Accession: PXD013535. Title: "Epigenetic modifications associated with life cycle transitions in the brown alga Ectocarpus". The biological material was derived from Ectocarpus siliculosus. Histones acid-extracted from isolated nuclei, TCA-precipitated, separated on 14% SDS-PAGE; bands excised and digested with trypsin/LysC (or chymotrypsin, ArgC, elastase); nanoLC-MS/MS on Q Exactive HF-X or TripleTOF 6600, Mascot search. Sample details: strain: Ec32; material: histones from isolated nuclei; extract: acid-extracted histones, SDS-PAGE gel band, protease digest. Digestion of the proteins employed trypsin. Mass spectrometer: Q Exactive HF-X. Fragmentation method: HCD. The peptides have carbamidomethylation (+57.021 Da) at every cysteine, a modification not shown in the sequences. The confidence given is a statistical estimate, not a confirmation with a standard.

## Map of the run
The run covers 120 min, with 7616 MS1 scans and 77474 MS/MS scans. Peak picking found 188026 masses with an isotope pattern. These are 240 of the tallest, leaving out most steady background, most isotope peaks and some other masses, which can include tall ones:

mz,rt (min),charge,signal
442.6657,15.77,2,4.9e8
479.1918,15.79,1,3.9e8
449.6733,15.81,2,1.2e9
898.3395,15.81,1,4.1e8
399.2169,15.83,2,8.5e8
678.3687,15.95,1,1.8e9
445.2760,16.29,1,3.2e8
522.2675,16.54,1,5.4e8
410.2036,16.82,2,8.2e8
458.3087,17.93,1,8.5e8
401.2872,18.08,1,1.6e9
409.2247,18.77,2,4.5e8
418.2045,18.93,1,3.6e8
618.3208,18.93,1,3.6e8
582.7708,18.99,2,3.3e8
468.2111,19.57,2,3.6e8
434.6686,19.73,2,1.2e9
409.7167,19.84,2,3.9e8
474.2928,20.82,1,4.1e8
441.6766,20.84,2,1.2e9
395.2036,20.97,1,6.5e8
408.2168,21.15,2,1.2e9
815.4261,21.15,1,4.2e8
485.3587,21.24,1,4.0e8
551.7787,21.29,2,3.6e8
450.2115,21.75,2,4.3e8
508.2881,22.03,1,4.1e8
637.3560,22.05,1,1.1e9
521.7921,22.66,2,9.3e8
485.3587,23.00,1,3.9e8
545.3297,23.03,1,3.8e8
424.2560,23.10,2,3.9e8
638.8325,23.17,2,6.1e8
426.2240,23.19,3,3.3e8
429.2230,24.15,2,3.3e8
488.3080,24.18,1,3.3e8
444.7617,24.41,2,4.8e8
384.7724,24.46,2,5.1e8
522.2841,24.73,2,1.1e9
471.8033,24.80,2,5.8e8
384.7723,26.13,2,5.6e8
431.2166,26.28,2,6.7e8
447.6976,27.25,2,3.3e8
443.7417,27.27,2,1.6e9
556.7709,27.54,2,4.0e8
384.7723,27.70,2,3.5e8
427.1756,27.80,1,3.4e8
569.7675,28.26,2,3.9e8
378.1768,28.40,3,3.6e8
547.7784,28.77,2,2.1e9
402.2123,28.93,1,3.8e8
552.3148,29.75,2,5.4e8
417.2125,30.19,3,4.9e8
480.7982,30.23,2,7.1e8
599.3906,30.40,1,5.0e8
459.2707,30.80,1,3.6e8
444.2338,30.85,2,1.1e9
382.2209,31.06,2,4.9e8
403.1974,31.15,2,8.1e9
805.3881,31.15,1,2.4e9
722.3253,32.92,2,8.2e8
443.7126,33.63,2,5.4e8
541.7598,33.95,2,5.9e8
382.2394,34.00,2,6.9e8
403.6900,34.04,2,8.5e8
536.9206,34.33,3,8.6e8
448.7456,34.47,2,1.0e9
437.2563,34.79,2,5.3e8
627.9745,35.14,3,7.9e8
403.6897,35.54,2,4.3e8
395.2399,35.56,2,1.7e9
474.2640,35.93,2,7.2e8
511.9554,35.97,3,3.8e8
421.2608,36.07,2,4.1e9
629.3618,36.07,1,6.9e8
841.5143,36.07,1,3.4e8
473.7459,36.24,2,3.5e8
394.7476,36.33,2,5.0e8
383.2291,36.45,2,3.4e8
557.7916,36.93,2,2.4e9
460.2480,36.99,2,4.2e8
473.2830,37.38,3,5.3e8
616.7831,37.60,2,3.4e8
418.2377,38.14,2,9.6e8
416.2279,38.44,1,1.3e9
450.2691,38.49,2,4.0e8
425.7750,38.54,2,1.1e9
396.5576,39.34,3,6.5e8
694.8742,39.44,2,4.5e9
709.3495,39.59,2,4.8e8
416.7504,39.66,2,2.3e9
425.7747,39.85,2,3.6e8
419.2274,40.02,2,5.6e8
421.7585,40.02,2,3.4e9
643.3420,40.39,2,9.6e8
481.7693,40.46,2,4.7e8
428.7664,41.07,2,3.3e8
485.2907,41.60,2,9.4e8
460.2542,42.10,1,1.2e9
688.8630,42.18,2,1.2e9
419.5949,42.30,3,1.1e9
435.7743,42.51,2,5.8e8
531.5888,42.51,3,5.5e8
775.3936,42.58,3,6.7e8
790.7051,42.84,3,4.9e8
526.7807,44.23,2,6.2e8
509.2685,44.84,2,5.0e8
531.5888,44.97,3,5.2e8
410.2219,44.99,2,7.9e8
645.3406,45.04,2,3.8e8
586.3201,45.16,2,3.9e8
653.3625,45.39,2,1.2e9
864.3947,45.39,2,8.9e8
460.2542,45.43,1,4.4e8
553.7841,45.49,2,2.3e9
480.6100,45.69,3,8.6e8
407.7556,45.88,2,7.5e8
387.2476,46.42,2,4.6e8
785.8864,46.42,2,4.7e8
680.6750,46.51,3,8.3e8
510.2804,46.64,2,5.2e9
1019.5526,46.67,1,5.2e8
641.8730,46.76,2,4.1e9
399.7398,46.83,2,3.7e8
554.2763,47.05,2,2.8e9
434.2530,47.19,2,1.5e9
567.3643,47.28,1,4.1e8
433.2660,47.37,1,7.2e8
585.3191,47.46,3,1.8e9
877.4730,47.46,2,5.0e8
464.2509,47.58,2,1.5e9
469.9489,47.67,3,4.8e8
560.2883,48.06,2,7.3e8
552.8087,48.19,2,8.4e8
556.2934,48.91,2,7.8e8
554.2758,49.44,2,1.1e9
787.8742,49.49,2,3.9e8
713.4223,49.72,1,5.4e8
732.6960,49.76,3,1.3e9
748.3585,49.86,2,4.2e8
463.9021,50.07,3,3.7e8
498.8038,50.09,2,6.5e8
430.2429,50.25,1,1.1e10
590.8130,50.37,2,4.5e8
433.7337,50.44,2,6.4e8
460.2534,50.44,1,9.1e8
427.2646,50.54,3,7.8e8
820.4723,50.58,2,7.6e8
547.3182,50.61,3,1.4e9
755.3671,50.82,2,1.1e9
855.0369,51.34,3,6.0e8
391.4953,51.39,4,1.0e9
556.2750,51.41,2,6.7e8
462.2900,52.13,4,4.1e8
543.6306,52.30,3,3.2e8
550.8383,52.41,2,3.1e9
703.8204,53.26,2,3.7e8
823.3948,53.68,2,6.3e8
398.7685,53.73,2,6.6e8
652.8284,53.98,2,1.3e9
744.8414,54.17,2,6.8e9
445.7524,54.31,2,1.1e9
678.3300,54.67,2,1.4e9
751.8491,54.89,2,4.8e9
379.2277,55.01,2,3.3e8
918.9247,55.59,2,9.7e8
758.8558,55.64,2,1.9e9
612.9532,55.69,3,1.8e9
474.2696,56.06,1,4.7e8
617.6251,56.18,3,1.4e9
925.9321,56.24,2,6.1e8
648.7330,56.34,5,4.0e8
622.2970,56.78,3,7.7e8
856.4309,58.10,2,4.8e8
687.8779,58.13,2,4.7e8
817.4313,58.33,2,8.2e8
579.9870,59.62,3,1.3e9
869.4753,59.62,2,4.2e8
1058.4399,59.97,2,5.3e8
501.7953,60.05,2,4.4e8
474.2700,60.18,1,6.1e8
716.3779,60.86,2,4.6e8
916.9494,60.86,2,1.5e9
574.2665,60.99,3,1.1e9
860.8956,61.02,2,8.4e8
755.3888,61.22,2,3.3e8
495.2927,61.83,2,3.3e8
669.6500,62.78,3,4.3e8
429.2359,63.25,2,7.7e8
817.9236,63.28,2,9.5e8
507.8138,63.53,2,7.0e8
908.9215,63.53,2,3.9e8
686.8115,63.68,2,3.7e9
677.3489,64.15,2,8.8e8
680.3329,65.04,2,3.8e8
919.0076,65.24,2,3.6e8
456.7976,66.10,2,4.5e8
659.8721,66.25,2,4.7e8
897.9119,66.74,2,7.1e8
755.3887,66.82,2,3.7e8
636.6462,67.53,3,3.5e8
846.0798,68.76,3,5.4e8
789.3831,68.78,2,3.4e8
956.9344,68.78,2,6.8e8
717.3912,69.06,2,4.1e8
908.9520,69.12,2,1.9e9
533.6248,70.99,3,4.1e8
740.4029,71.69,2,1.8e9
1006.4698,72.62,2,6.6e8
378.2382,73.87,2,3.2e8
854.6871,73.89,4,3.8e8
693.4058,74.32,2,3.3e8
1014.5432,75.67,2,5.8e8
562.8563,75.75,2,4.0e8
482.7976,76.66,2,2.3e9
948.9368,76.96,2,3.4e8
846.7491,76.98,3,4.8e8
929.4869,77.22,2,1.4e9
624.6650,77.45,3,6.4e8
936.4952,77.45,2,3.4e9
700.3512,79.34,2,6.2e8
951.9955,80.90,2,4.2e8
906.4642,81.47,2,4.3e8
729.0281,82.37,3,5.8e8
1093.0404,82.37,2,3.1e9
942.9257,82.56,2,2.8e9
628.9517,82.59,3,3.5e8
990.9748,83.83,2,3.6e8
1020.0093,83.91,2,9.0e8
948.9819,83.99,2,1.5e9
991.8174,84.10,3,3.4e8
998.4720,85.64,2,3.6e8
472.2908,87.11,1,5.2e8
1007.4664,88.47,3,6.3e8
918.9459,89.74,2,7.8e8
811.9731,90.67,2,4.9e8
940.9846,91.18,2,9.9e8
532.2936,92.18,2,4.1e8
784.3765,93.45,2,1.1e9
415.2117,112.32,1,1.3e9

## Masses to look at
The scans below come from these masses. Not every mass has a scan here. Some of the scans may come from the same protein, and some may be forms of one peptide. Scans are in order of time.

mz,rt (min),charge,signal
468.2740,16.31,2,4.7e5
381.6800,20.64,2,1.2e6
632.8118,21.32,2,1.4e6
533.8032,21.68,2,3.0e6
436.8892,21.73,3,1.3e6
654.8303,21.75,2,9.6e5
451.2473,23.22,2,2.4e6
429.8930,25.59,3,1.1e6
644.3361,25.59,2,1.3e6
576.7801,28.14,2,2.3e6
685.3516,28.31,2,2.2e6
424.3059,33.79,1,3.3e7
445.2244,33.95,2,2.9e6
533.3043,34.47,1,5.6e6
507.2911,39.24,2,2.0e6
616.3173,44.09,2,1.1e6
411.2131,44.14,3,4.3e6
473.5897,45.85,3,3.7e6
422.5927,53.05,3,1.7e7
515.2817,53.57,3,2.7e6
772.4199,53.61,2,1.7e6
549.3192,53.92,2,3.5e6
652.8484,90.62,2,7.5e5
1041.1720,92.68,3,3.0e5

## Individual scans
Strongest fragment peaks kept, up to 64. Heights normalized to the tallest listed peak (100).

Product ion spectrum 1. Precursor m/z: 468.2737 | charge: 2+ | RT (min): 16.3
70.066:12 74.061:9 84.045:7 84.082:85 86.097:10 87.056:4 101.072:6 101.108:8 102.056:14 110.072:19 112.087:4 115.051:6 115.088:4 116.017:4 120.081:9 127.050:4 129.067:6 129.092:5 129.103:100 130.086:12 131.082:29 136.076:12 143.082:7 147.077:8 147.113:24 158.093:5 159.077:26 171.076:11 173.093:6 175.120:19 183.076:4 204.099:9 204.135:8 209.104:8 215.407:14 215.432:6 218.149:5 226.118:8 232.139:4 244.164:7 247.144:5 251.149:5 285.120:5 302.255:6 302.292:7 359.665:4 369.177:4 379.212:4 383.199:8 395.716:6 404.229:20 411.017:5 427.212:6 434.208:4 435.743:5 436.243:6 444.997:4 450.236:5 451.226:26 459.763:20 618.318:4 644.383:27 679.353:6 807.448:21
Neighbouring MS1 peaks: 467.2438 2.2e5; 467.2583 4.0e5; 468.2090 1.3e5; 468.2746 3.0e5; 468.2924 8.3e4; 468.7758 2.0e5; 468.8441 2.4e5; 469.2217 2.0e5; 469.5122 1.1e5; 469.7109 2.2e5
Annotated peaks: -
Likeliest peptide: none found

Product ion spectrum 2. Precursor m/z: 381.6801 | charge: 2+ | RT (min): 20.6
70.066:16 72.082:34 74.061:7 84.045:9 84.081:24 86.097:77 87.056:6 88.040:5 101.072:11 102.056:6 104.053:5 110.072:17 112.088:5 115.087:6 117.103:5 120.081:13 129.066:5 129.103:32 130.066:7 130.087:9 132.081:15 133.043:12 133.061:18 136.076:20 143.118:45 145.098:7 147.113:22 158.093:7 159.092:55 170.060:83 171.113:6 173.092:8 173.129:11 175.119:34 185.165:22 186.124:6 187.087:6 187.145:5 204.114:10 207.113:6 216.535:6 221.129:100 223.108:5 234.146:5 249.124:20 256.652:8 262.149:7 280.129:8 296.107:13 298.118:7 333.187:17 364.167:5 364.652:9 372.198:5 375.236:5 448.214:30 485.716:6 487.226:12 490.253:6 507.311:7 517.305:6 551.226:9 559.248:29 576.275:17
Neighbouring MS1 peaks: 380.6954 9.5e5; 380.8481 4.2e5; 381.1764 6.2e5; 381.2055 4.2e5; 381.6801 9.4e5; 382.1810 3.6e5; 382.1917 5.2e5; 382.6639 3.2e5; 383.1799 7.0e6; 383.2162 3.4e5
Annotated peaks: 175.12 [y1], 448.21 [y4], 576.28 [y6], 158.09 [y1-NH3], 487.23 [y5-H2O], 559.25 [y6-NH3], 280.13 [y6-NH3^2+], 74.06 [immonium T], 88.04 [immonium D], 112.09 [immonium R-NH3], 159.09 [immonium W]
Likeliest peptide: WAGGDTR
Estimated confidence: 65%
Not ruled out: none close
Source protein: DUF218 domain-containing protein (Esi_0003_0186, D7FW21), if the peptide is right

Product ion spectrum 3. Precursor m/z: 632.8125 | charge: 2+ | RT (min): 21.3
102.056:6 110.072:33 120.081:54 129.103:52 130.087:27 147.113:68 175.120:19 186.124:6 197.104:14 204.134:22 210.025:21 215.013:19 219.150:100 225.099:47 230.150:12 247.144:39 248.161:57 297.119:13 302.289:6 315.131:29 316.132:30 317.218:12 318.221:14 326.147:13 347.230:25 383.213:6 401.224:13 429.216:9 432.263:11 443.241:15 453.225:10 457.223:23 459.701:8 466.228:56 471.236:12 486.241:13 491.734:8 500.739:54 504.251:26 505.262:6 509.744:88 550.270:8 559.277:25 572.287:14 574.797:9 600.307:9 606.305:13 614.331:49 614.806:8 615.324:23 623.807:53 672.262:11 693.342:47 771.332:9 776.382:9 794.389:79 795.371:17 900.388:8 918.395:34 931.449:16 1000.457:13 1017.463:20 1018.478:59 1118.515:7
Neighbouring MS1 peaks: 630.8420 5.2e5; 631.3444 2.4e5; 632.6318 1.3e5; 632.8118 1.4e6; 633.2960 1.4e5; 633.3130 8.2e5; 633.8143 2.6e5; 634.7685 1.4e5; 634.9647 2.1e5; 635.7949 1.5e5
Annotated peaks: 147.11 [y1], 248.16 [y2], 347.23 [y3], 606.31 [y6], 693.34 [y7], 794.39 [y8], 931.45 [y9], 466.23 [y9^2+], 1018.48 [y10], 509.74 [y10^2+], 559.28 [y11^2+], 247.14 [b2], 471.24 [b4], 572.29 [b5], 918.40 [b9], 459.70 [b9^2+], 1017.46 [b10], 1118.52 [b11], 129.10 [y1-H2O], 130.09 [y1-NH3], 230.15 [y2-H2O], 776.38 [y8-H2O], 457.22 [y9-H2O^2+], 500.74 [y10-H2O^2+], 550.27 [y11-H2O^2+], 453.23 [b4-H2O], 900.39 [b9-H2O], 219.15 [a2], 443.24 [a4], 623.81 [precursor-H2O^2+], 197.10 [int. SH-CO], 225.10 [int. SH], 326.15 [int. SHT], 110.07 [immonium H], 120.08 [immonium F]
Likeliest peptide: FVSHTSGSDVTK
Estimated confidence: 99%
Not ruled out: none close
Source protein: Nbr1 FW domain-containing protein (Esi_0015_0112, D8LFK8)

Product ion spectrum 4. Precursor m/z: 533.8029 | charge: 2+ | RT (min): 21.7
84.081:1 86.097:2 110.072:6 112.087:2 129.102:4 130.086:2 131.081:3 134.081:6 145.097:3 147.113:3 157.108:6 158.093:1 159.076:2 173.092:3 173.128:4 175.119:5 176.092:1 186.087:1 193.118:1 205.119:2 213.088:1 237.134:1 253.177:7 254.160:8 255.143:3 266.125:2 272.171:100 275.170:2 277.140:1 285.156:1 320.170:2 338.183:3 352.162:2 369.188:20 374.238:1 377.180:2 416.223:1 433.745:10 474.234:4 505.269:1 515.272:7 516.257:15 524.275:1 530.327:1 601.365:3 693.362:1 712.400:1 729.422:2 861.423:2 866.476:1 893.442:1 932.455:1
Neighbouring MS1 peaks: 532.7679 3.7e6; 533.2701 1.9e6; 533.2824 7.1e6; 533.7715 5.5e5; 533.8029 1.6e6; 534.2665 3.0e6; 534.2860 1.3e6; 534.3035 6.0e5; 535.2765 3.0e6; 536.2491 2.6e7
Annotated peaks: 147.11 [y1], 275.17 [y3], 374.24 [y4], 530.33 [y6], 601.37 [y7], 729.42 [y8], 866.48 [y9], 433.75 [y9^2+], 338.18 [b3], 693.36 [b7], 129.10 [y1-H2O], 130.09 [y1-NH3], 712.40 [y8-NH3], 320.17 [b3-H2O], 416.22 [b9-H2O^2+], 173.13 [a2], 84.08 [immonium K-NH3], 86.10 [immonium L/I], 110.07 [immonium H]
Likeliest peptide: SIHQAGVVGAK
Estimated confidence: 99%
Not ruled out: none close
Source protein: Soluble NSF Attachment Protein (SNAP) Receptor (SNARE) (SNR14, D8LE18)

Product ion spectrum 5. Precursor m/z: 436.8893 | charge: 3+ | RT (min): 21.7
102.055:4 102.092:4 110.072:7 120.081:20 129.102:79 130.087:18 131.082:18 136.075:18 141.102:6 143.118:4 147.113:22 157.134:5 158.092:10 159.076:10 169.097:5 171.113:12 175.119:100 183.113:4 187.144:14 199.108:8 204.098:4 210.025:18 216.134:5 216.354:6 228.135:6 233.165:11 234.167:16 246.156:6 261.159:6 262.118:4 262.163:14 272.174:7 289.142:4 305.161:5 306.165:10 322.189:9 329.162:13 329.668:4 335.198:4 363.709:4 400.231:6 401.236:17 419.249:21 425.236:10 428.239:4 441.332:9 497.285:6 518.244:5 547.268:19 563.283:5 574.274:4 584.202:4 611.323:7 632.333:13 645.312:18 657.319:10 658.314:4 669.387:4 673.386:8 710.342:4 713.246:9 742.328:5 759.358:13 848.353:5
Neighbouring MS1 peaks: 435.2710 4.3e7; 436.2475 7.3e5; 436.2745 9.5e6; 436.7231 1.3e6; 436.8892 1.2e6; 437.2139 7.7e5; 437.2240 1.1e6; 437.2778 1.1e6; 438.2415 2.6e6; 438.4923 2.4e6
Annotated peaks: 147.11 [y1], 425.24 [y7^2+], 547.27 [y9^2+], 611.32 [y10^2+], 216.13 [b2], 129.10 [y1-H2O], 130.09 [y1-NH3], 199.11 [b2-NH3], 102.06 [immonium E], 120.08 [immonium F]
Likeliest peptide: SKEDDRFNAVK
Estimated confidence: 90%
Not ruled out: none close
Source protein: Soluble NSF Attachment Protein (SNAP) Receptor (SNARE) (SNR14, D8LE18)

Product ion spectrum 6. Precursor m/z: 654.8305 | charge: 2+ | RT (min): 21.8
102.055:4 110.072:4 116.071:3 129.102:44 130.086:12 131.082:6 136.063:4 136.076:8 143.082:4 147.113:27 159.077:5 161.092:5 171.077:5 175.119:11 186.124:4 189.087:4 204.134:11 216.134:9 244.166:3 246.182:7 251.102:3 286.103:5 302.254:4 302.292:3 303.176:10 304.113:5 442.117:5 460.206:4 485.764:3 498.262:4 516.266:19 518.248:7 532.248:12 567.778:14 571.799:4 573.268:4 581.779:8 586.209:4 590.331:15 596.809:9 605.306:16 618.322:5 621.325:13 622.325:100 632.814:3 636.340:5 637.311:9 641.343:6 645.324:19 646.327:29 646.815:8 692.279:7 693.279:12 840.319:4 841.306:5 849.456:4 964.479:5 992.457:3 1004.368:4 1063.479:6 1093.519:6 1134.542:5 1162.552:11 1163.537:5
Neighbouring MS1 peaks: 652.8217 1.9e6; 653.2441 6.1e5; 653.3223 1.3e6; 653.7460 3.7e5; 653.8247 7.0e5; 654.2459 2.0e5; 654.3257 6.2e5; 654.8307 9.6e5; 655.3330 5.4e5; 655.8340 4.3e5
Annotated peaks: 147.11 [y1], 246.18 [y2], 849.46 [y7], 964.48 [y8], 1093.52 [y9], 216.13 [b2], 460.21 [b4], 992.46 [b8], 1063.48 [b9], 532.25 [b9^2+], 1162.55 [b10], 581.78 [b10^2+], 129.10 [y1-H2O], 130.09 [y1-NH3], 573.27 [b10-NH3^2+], 646.33 [precursor-NH3^2+], 102.06 [immonium E]
Likeliest peptide: SKEDDRFNAVK
Estimated confidence: 99%
Not ruled out: none close
Source protein: Soluble NSF Attachment Protein (SNAP) Receptor (SNARE) (SNR14, D8LE18)

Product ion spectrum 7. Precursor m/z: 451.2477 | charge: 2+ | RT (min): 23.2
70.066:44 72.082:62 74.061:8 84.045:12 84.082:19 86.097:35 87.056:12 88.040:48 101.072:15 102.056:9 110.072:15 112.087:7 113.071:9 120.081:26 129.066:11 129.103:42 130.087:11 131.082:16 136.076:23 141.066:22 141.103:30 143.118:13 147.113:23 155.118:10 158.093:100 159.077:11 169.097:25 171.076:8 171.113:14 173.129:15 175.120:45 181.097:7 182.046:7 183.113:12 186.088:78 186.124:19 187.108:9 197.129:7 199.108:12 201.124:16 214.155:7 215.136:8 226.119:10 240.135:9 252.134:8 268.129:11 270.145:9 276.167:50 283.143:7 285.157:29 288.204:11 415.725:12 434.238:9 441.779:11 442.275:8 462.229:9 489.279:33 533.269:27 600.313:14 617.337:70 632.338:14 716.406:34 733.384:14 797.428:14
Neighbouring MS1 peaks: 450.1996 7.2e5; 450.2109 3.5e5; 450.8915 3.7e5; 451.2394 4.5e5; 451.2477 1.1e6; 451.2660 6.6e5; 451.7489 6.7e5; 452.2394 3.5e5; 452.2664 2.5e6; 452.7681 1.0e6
Annotated peaks: 175.12 [y1], 288.20 [y2], 489.28 [y4], 617.34 [y5], 716.41 [y6], 186.09 [b2], 285.16 [b3], 600.31 [y5-NH3], 268.13 [b3-NH3], 87.06 [a1], 158.09 [a2], 72.08 [immonium V], 84.05 [immonium Q-NH3], 86.10 [immonium L/I], 101.07 [immonium Q], 112.09 [immonium R-NH3]
Likeliest peptide: NAVQSNLR
Estimated confidence: 99%
Not ruled out: none close
Source protein: Soluble NSF Attachment Protein (SNAP) Receptor (SNARE) (SNR14, D8LE18)

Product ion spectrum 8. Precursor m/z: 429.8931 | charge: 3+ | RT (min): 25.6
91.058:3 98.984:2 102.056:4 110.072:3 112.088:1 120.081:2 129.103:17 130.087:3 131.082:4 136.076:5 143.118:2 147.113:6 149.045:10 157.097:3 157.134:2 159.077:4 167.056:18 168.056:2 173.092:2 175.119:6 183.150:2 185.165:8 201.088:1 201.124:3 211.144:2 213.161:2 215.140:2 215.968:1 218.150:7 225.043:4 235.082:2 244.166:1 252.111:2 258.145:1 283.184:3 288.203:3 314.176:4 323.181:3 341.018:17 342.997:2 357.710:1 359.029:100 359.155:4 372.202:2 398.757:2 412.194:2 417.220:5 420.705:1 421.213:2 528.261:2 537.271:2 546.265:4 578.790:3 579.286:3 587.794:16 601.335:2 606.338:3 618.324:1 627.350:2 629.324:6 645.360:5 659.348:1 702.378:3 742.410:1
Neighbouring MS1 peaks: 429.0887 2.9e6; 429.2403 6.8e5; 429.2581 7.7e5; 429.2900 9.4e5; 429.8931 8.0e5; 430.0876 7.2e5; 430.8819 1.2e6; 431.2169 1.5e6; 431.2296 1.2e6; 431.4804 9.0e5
Annotated peaks: 175.12 [y1], 417.22 [y3], 546.27 [y4], 659.35 [y5], 537.27 [y8^2+], 587.79 [y9^2+], 215.14 [b2], 629.32 [b5], 742.41 [b6], 578.79 [y9-H2O^2+], 579.29 [y9-NH3^2+], 601.34 [a5], 102.06 [immonium E], 112.09 [immonium R-NH3]
Likeliest peptide: ITREELENQR
Estimated confidence: 99%
Not ruled out: none close
Source protein: Soluble NSF Attachment Protein (SNAP) Receptor (SNARE) (SNR14, D8LE18)

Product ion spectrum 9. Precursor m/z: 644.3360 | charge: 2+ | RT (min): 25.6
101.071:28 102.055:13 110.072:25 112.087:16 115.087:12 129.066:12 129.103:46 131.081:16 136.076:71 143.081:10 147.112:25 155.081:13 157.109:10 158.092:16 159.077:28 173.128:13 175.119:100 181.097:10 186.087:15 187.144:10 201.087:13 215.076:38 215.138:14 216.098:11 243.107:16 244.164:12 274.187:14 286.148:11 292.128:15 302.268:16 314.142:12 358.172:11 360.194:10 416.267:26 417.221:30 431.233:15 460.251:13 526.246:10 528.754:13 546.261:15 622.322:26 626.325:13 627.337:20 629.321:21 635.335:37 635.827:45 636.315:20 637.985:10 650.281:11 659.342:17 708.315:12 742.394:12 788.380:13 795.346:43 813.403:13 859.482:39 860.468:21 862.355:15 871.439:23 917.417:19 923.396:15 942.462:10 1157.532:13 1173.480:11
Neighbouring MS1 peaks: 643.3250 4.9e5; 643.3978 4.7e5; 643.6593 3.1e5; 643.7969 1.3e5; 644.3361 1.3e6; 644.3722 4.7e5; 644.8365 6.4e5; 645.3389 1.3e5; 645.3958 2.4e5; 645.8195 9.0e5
Same neutral mass as scan 8, in a different charge state and at about the same time. The peaks in common include that scan's b2, b5, b6, y1, y3, y4 and y5.
Annotated peaks: 175.12 [y1], 417.22 [y3], 546.26 [y4], 659.34 [y5], 788.38 [y6], 917.42 [y7], 215.14 [b2], 629.32 [b5], 742.39 [b6], 871.44 [b7], 157.11 [y1-H2O], 158.09 [y1-NH3], 286.15 [y2-NH3], 528.75 [y8-NH3^2+], 1157.53 [y9-NH3], 187.14 [a2], 635.34 [precursor-H2O^2+], 635.83 [precursor-NH3^2+], 101.07 [immonium Q], 102.06 [immonium E], 112.09 [immonium R-NH3]
Likeliest peptide: ITREELENQR
Estimated confidence: 99%
Not ruled out: none close
Source protein: Soluble NSF Attachment Protein (SNAP) Receptor (SNARE) (SNR14, D8LE18)

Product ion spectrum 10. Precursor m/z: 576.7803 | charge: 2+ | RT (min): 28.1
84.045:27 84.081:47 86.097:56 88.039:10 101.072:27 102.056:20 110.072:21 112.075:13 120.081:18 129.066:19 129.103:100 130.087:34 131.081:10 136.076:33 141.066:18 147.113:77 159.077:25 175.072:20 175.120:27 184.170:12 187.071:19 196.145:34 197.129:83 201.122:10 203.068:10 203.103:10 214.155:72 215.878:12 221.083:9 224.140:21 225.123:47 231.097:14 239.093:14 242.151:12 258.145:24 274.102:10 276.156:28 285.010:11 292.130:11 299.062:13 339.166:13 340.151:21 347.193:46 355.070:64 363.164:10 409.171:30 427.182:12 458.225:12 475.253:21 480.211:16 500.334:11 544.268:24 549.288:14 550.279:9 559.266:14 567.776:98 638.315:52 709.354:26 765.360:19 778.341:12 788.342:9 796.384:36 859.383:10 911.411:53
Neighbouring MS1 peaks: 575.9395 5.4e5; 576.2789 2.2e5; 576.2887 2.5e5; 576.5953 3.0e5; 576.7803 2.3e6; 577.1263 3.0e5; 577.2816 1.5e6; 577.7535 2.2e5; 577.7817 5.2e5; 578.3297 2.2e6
Annotated peaks: 147.11 [y1], 276.16 [y2], 347.19 [y3], 475.25 [y4], 638.32 [y5], 709.35 [y6], 796.38 [y7], 911.41 [y8], 242.15 [b2], 129.10 [y1-H2O], 130.09 [y1-NH3], 258.15 [y2-H2O], 458.23 [y4-NH3], 224.14 [b2-H2O], 225.12 [b2-NH3], 339.17 [b3-H2O], 340.15 [b3-NH3], 427.18 [b4-NH3], 101.07 [a1], 214.16 [a2], 567.78 [precursor-H2O^2+], 131.08 [int. SA-CO], 141.07 [int. SA-H2O], 159.08 [int. SA], 175.07 [int. DS-CO], 203.07 [int. DS], 274.10 [int. DSA], 292.13 [int. YQ], 363.16 [int. AYQ], 84.05 [immonium E-H2O], 84.08 [immonium K-NH3], 86.10 [immonium L/I], 88.04 [immonium D], 102.06 [immonium E], 136.08 [immonium Y]
Likeliest peptide: QLDSAYQAEK
Estimated confidence: 99%
Not ruled out: none close
Source protein: Soluble NSF Attachment Protein (SNAP) Receptor (SNARE) (SNR14, D8LE18)

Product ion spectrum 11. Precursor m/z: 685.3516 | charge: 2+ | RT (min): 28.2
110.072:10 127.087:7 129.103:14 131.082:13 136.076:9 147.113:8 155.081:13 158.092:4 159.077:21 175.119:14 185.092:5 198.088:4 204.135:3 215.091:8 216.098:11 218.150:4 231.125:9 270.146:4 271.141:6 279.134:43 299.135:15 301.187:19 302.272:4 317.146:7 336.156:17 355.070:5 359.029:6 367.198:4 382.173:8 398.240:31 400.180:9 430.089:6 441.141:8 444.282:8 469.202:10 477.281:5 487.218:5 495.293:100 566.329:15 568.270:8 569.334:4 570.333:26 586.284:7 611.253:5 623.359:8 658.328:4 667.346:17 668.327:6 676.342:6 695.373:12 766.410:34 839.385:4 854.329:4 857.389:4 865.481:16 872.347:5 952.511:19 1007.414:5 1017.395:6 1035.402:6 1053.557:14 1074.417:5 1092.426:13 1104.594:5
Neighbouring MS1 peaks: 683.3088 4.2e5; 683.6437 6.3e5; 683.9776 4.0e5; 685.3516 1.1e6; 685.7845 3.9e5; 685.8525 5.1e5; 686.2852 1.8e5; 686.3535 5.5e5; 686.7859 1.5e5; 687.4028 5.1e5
Annotated peaks: 147.11 [y1], 204.14 [y2], 301.19 [y3], 398.24 [y4], 495.29 [y5], 566.33 [y6], 695.37 [y7], 766.41 [y8], 865.48 [y9], 952.51 [y10], 1053.56 [y11], 159.08 [b2], 216.10 [b3], 317.15 [b4], 129.10 [y1-H2O], 198.09 [b3-H2O], 299.14 [b4-H2O], 400.18 [b5-H2O], 487.22 [b6-H2O], 586.28 [b7-H2O], 131.08 [a2], 676.34 [precursor-H2O^2+], 127.09 [int. PG-CO], 155.08 [int. PG]
Likeliest peptide: TGGTTSVAEAPPPGK
Estimated confidence: 99%
Not ruled out: none close
Source protein: Soluble NSF Attachment Protein (SNAP) Receptor (SNARE) (SNR14, D8LE18)

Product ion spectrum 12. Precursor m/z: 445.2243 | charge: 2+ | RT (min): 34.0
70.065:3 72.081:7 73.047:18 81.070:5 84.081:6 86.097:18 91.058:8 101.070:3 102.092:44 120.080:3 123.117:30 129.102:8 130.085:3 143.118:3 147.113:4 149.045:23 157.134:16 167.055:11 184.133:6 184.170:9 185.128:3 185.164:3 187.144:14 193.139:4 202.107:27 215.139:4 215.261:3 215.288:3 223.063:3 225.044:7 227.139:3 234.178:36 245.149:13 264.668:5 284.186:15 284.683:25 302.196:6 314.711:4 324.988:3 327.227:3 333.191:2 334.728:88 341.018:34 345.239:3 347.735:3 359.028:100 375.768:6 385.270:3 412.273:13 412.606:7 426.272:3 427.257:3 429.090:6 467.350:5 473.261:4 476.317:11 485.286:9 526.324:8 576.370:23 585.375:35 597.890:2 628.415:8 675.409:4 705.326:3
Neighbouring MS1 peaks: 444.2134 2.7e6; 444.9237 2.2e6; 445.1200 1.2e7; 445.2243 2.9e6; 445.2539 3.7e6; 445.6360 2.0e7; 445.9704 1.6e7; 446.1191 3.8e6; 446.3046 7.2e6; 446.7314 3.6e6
Annotated peaks: 147.11 [y1], 333.19 [y2], 705.33 [y5], 185.13 [b2], 129.10 [y1-H2O], 130.09 [y1-NH3], 157.13 [a2], 84.08 [immonium K-NH3], 86.10 [immonium L/I]
Likeliest peptide: ALEENWK
Estimated confidence: 85%
Not ruled out: none close
Source protein: Soluble NSF Attachment Protein (SNAP) Receptor (SNARE) (SNR14, D8LE18)

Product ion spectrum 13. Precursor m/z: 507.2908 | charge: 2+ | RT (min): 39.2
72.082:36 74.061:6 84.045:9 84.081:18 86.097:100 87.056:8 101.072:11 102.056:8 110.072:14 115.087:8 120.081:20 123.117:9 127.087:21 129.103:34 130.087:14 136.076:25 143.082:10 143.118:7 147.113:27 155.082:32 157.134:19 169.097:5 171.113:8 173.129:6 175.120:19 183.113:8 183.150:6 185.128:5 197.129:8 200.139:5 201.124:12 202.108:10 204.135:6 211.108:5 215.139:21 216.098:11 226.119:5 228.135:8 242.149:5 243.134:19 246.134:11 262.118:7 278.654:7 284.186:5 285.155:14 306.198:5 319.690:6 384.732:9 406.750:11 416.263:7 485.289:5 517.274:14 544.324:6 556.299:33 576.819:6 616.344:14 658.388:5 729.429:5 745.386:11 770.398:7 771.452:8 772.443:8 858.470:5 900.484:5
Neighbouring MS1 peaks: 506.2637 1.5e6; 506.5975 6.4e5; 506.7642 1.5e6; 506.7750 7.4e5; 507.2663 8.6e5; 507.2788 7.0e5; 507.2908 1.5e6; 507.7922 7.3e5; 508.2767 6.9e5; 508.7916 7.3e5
Annotated peaks: 175.12 [y1], 517.27 [y4], 616.34 [y5], 729.43 [y6], 900.48 [y8], 171.11 [b2], 285.16 [b3], 143.12 [a2], 72.08 [immonium V], 84.05 [immonium E-H2O], 86.10 [immonium L/I], 87.06 [immonium N], 102.06 [immonium E]
Likeliest peptide: IGNLVVENR
Estimated confidence: 99%
Not ruled out: none close
Source protein: deoxyhypusine synthase (Esi_0036_0058, D8LLB6)

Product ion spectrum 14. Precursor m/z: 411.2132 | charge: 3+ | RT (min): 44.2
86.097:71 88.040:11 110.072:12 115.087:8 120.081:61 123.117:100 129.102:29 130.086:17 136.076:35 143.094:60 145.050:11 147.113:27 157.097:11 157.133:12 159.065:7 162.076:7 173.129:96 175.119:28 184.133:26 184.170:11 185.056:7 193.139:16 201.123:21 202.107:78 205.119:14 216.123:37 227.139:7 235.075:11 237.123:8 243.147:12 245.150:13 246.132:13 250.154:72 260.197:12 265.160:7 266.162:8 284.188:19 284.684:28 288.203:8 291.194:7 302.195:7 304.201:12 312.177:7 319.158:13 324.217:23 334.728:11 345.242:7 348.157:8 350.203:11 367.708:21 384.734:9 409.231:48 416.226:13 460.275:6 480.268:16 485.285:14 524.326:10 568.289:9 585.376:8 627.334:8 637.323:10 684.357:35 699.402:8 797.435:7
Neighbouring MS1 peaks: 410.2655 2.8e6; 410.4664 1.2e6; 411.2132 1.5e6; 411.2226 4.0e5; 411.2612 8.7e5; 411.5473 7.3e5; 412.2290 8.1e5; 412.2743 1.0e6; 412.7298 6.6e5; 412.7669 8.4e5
Annotated peaks: 175.12 [y1], 312.18 [y2], 409.23 [y3], 205.12 [y3^2+], 480.27 [y4], 627.33 [y5], 684.36 [y6], 797.44 [y7], 201.12 [b2], 348.16 [b3], 173.13 [a2], 86.10 [immonium L/I], 110.07 [immonium H], 120.08 [immonium F]
Likeliest peptide: SLM(+15.99)SLGFAPHR
Estimated confidence: 99%
Not ruled out: none close
Source protein: AMP-binding enzyme family protein (Esi_1752_0001, D7FN73)

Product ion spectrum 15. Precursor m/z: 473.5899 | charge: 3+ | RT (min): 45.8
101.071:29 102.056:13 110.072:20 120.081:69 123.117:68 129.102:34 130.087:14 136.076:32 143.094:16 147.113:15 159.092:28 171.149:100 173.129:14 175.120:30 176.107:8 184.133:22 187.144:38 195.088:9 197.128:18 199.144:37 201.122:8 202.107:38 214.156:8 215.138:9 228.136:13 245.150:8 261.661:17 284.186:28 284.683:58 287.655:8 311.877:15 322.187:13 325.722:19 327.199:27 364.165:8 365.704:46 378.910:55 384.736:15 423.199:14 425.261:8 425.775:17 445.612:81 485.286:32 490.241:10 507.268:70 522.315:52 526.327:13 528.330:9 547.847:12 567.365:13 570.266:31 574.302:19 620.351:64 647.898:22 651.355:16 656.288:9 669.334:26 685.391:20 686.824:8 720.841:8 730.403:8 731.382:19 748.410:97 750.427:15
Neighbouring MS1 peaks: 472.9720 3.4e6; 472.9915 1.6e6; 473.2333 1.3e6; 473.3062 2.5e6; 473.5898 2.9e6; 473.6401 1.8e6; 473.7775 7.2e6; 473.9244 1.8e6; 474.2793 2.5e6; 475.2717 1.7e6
Annotated peaks: 175.12 [y1], 425.26 [y3], 522.32 [y4], 261.66 [y4^2+], 651.36 [y5], 750.43 [y6], 195.09 [b2], 423.20 [b4], 570.27 [b5], 669.33 [b6], 102.06 [immonium E], 110.07 [immonium H], 120.08 [immonium F]
Likeliest peptide: HGVEFVVEPHLR
Estimated confidence: 99%
Not ruled out: none close
Source protein: VOC domain-containing protein (Esi_0020_0105, D8LHX0)

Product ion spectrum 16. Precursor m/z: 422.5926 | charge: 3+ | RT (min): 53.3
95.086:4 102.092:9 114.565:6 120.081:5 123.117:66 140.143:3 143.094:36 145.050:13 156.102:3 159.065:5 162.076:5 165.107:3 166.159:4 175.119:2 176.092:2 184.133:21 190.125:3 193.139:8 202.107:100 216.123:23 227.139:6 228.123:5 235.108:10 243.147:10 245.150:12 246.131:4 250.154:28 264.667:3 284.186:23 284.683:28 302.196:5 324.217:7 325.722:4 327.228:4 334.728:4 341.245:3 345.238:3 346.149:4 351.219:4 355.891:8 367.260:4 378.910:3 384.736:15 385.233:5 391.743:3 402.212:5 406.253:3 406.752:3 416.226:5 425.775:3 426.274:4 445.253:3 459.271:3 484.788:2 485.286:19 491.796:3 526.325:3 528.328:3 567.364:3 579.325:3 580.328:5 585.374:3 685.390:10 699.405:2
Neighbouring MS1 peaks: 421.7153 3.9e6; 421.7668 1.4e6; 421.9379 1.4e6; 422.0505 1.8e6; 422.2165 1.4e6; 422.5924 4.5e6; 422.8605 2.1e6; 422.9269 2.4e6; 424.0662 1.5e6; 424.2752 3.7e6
Annotated peaks: -
Likeliest peptide: no reliable match

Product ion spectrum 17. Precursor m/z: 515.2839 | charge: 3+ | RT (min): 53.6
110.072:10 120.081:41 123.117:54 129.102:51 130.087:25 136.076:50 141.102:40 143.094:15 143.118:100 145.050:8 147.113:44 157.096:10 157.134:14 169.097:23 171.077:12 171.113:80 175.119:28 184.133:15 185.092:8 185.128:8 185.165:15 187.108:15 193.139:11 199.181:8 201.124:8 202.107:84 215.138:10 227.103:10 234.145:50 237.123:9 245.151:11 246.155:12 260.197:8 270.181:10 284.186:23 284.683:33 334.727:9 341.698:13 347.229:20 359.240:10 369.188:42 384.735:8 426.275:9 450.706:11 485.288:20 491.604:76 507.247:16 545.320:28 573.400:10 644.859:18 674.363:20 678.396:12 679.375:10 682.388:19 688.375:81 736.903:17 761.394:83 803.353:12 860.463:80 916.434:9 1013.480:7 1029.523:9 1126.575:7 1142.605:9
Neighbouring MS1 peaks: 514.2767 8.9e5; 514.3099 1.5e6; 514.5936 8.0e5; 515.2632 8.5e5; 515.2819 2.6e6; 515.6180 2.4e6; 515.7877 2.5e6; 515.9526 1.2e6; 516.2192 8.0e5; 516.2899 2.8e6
Annotated peaks: 147.11 [y1], 234.15 [y2], 347.23 [y3], 573.40 [y5], 644.86 [y11^2+], 688.38 [y12^2+], 736.90 [y13^2+], 491.60 [y13^3+], 169.10 [b2], 129.10 [y1-H2O], 130.09 [y1-NH3], 679.38 [y12-H2O^2+], 141.10 [a2]
Likeliest peptide: APSTDREVDLLLSK
Estimated confidence: 99%
Not ruled out: none close
Source protein: Soluble NSF Attachment Protein (SNAP) Receptor (SNARE) (SNR14, D8LE18)

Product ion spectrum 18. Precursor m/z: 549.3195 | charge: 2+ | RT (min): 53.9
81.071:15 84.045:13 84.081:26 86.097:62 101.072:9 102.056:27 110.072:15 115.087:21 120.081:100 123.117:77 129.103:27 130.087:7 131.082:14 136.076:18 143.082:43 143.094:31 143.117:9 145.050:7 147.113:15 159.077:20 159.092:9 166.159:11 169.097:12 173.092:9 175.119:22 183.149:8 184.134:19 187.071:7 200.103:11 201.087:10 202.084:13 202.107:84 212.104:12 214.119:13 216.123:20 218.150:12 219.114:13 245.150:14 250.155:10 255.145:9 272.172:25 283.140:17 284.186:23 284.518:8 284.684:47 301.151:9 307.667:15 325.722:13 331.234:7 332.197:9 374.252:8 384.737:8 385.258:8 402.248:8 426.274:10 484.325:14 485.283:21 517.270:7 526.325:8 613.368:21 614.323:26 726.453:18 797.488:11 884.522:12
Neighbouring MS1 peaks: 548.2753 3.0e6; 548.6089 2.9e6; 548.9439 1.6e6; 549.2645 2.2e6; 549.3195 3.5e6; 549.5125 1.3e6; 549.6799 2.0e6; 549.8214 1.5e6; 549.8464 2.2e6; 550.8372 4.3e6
Annotated peaks: 175.12 [y1], 272.17 [y2], 385.26 [y3], 484.33 [y4], 613.37 [y5], 726.45 [y6], 797.49 [y7], 884.52 [y8], 143.08 [b2], 214.12 [b3], 301.15 [b4], 255.15 [y2-NH3], 283.14 [b4-H2O], 115.09 [a2], 84.05 [immonium E-H2O], 86.10 [immonium L/I], 102.06 [immonium E]
Likeliest peptide: AAASALEVIPR
Estimated confidence: 99%
Not ruled out: none close
Source protein: T-complex protein 1 subunit gamma (CCT3, D8LU47)

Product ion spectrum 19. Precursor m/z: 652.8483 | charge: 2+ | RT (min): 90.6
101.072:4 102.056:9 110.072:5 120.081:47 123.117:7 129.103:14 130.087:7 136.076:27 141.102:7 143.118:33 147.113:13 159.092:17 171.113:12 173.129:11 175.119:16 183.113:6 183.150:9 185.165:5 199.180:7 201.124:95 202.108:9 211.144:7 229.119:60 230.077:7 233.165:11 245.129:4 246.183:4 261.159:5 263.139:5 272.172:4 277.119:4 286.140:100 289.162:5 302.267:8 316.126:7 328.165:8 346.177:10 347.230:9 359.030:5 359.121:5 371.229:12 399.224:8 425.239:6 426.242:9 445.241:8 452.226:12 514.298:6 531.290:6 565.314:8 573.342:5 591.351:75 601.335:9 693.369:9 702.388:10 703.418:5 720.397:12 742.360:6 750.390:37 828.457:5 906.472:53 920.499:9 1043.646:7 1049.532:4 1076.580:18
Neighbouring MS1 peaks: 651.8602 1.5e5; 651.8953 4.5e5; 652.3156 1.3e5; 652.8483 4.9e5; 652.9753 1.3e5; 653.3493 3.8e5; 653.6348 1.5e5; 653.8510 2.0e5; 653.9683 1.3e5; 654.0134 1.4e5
Annotated peaks: 147.11 [y1], 246.18 [y2], 347.23 [y3], 591.35 [y5], 720.40 [y6], 906.47 [y7], 1076.58 [y9], 229.12 [b2], 286.14 [b3], 399.22 [b4], 129.10 [y1-H2O], 130.09 [y1-NH3], 573.34 [y5-H2O], 702.39 [y6-H2O], 201.12 [a2], 371.23 [a4], 143.12 [int. LG-CO], 171.11 [int. LG], 245.13 [int. PF], 328.17 [int. PFT-H2O], 346.18 [int. PFT], 102.06 [immonium E], 120.08 [immonium F], 159.09 [immonium W]
Likeliest peptide: DLGIWEPFTVK
Estimated confidence: 99%
Not ruled out: none close
Source protein: T-complex protein 1 subunit gamma (CCT3, D8LU47)
Probably mixed in: DNEAEGFFEGLGGAIYNR (3+, m/z 653.63): 175.12 [y1], 230.08 [b2], 289.16 [y2], 359.12 [b3], 452.23 [y3], 693.37 [y6], 750.39 [y7], 920.50 [y9], 1049.53 [y10]

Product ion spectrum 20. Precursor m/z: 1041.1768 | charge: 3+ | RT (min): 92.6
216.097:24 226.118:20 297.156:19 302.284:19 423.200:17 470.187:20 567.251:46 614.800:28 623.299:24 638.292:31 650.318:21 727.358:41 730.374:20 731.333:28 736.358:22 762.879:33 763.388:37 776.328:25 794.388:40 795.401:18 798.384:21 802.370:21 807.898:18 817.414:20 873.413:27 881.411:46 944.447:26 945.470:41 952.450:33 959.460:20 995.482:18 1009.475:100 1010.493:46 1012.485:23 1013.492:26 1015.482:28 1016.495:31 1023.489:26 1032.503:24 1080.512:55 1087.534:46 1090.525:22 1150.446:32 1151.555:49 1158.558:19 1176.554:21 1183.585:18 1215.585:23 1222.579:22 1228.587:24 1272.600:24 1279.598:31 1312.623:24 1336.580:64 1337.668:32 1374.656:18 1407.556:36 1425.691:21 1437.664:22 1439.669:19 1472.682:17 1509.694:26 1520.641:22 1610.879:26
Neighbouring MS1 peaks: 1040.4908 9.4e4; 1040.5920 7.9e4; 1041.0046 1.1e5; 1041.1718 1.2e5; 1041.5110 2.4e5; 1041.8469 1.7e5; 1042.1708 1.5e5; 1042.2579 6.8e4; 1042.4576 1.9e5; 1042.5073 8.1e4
Annotated peaks: -
Likeliest peptide: unidentified

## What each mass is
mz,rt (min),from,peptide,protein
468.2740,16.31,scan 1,no label,-
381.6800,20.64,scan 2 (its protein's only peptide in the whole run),WAGGDTR (uncertain),"DUF218 domain-containing protein (D7FW21), if the peptide is right (rests on one peptide)"
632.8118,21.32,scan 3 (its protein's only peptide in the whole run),FVSHTSGSDVTK,Nbr1 FW domain-containing protein (D8LFK8) (rests on one peptide)
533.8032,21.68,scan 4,SIHQAGVVGAK,SNR14
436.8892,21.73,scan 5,SKEDDRFNAVK,SNR14
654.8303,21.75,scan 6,SKEDDRFNAVK,SNR14
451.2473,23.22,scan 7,NAVQSNLR,SNR14
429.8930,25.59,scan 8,ITREELENQR,SNR14
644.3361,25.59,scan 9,ITREELENQR,SNR14
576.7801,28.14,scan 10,QLDSAYQAEK,SNR14
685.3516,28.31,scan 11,TGGTTSVAEAPPPGK,SNR14
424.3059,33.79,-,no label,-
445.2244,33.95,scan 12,ALEENWK,SNR14
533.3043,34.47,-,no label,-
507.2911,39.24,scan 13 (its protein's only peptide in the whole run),IGNLVVENR,deoxyhypusine synthase (D8LLB6) (rests on one peptide)
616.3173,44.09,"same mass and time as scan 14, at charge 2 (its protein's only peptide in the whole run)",SLM(+15.99)SLGFAPHR,AMP-binding enzyme family protein (D7FN73) (rests on one peptide)
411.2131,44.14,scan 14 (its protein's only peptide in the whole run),SLM(+15.99)SLGFAPHR,AMP-binding enzyme family protein (D7FN73) (rests on one peptide)
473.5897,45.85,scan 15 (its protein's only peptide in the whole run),HGVEFVVEPHLR,VOC domain-containing protein (D8LHX0) (rests on one peptide)
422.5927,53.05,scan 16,no label,-
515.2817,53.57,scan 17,APSTDREVDLLLSK,SNR14
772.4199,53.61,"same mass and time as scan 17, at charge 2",APSTDREVDLLLSK,SNR14
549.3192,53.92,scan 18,AAASALEVIPR,CCT3
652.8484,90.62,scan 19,DLGIWEPFTVK,CCT3
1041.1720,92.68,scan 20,no label,-

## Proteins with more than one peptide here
- Scans 4, 5, 6, 7, 8, 9, 10, 11, 12 and 17: 8 peptides of Soluble NSF Attachment Protein (SNAP) Receptor (SNARE) (SNR14, D8LE18). These scans cover residues 2-15, 39-49, 80-104, 111-120, 135-145 and 169-183 of its 293 residues.
- Scans 18 and 19: 2 peptides of T-complex protein 1 subunit gamma (CCT3, D8LU47). These scans cover residues 437-447 and 490-500 of its 531 residues.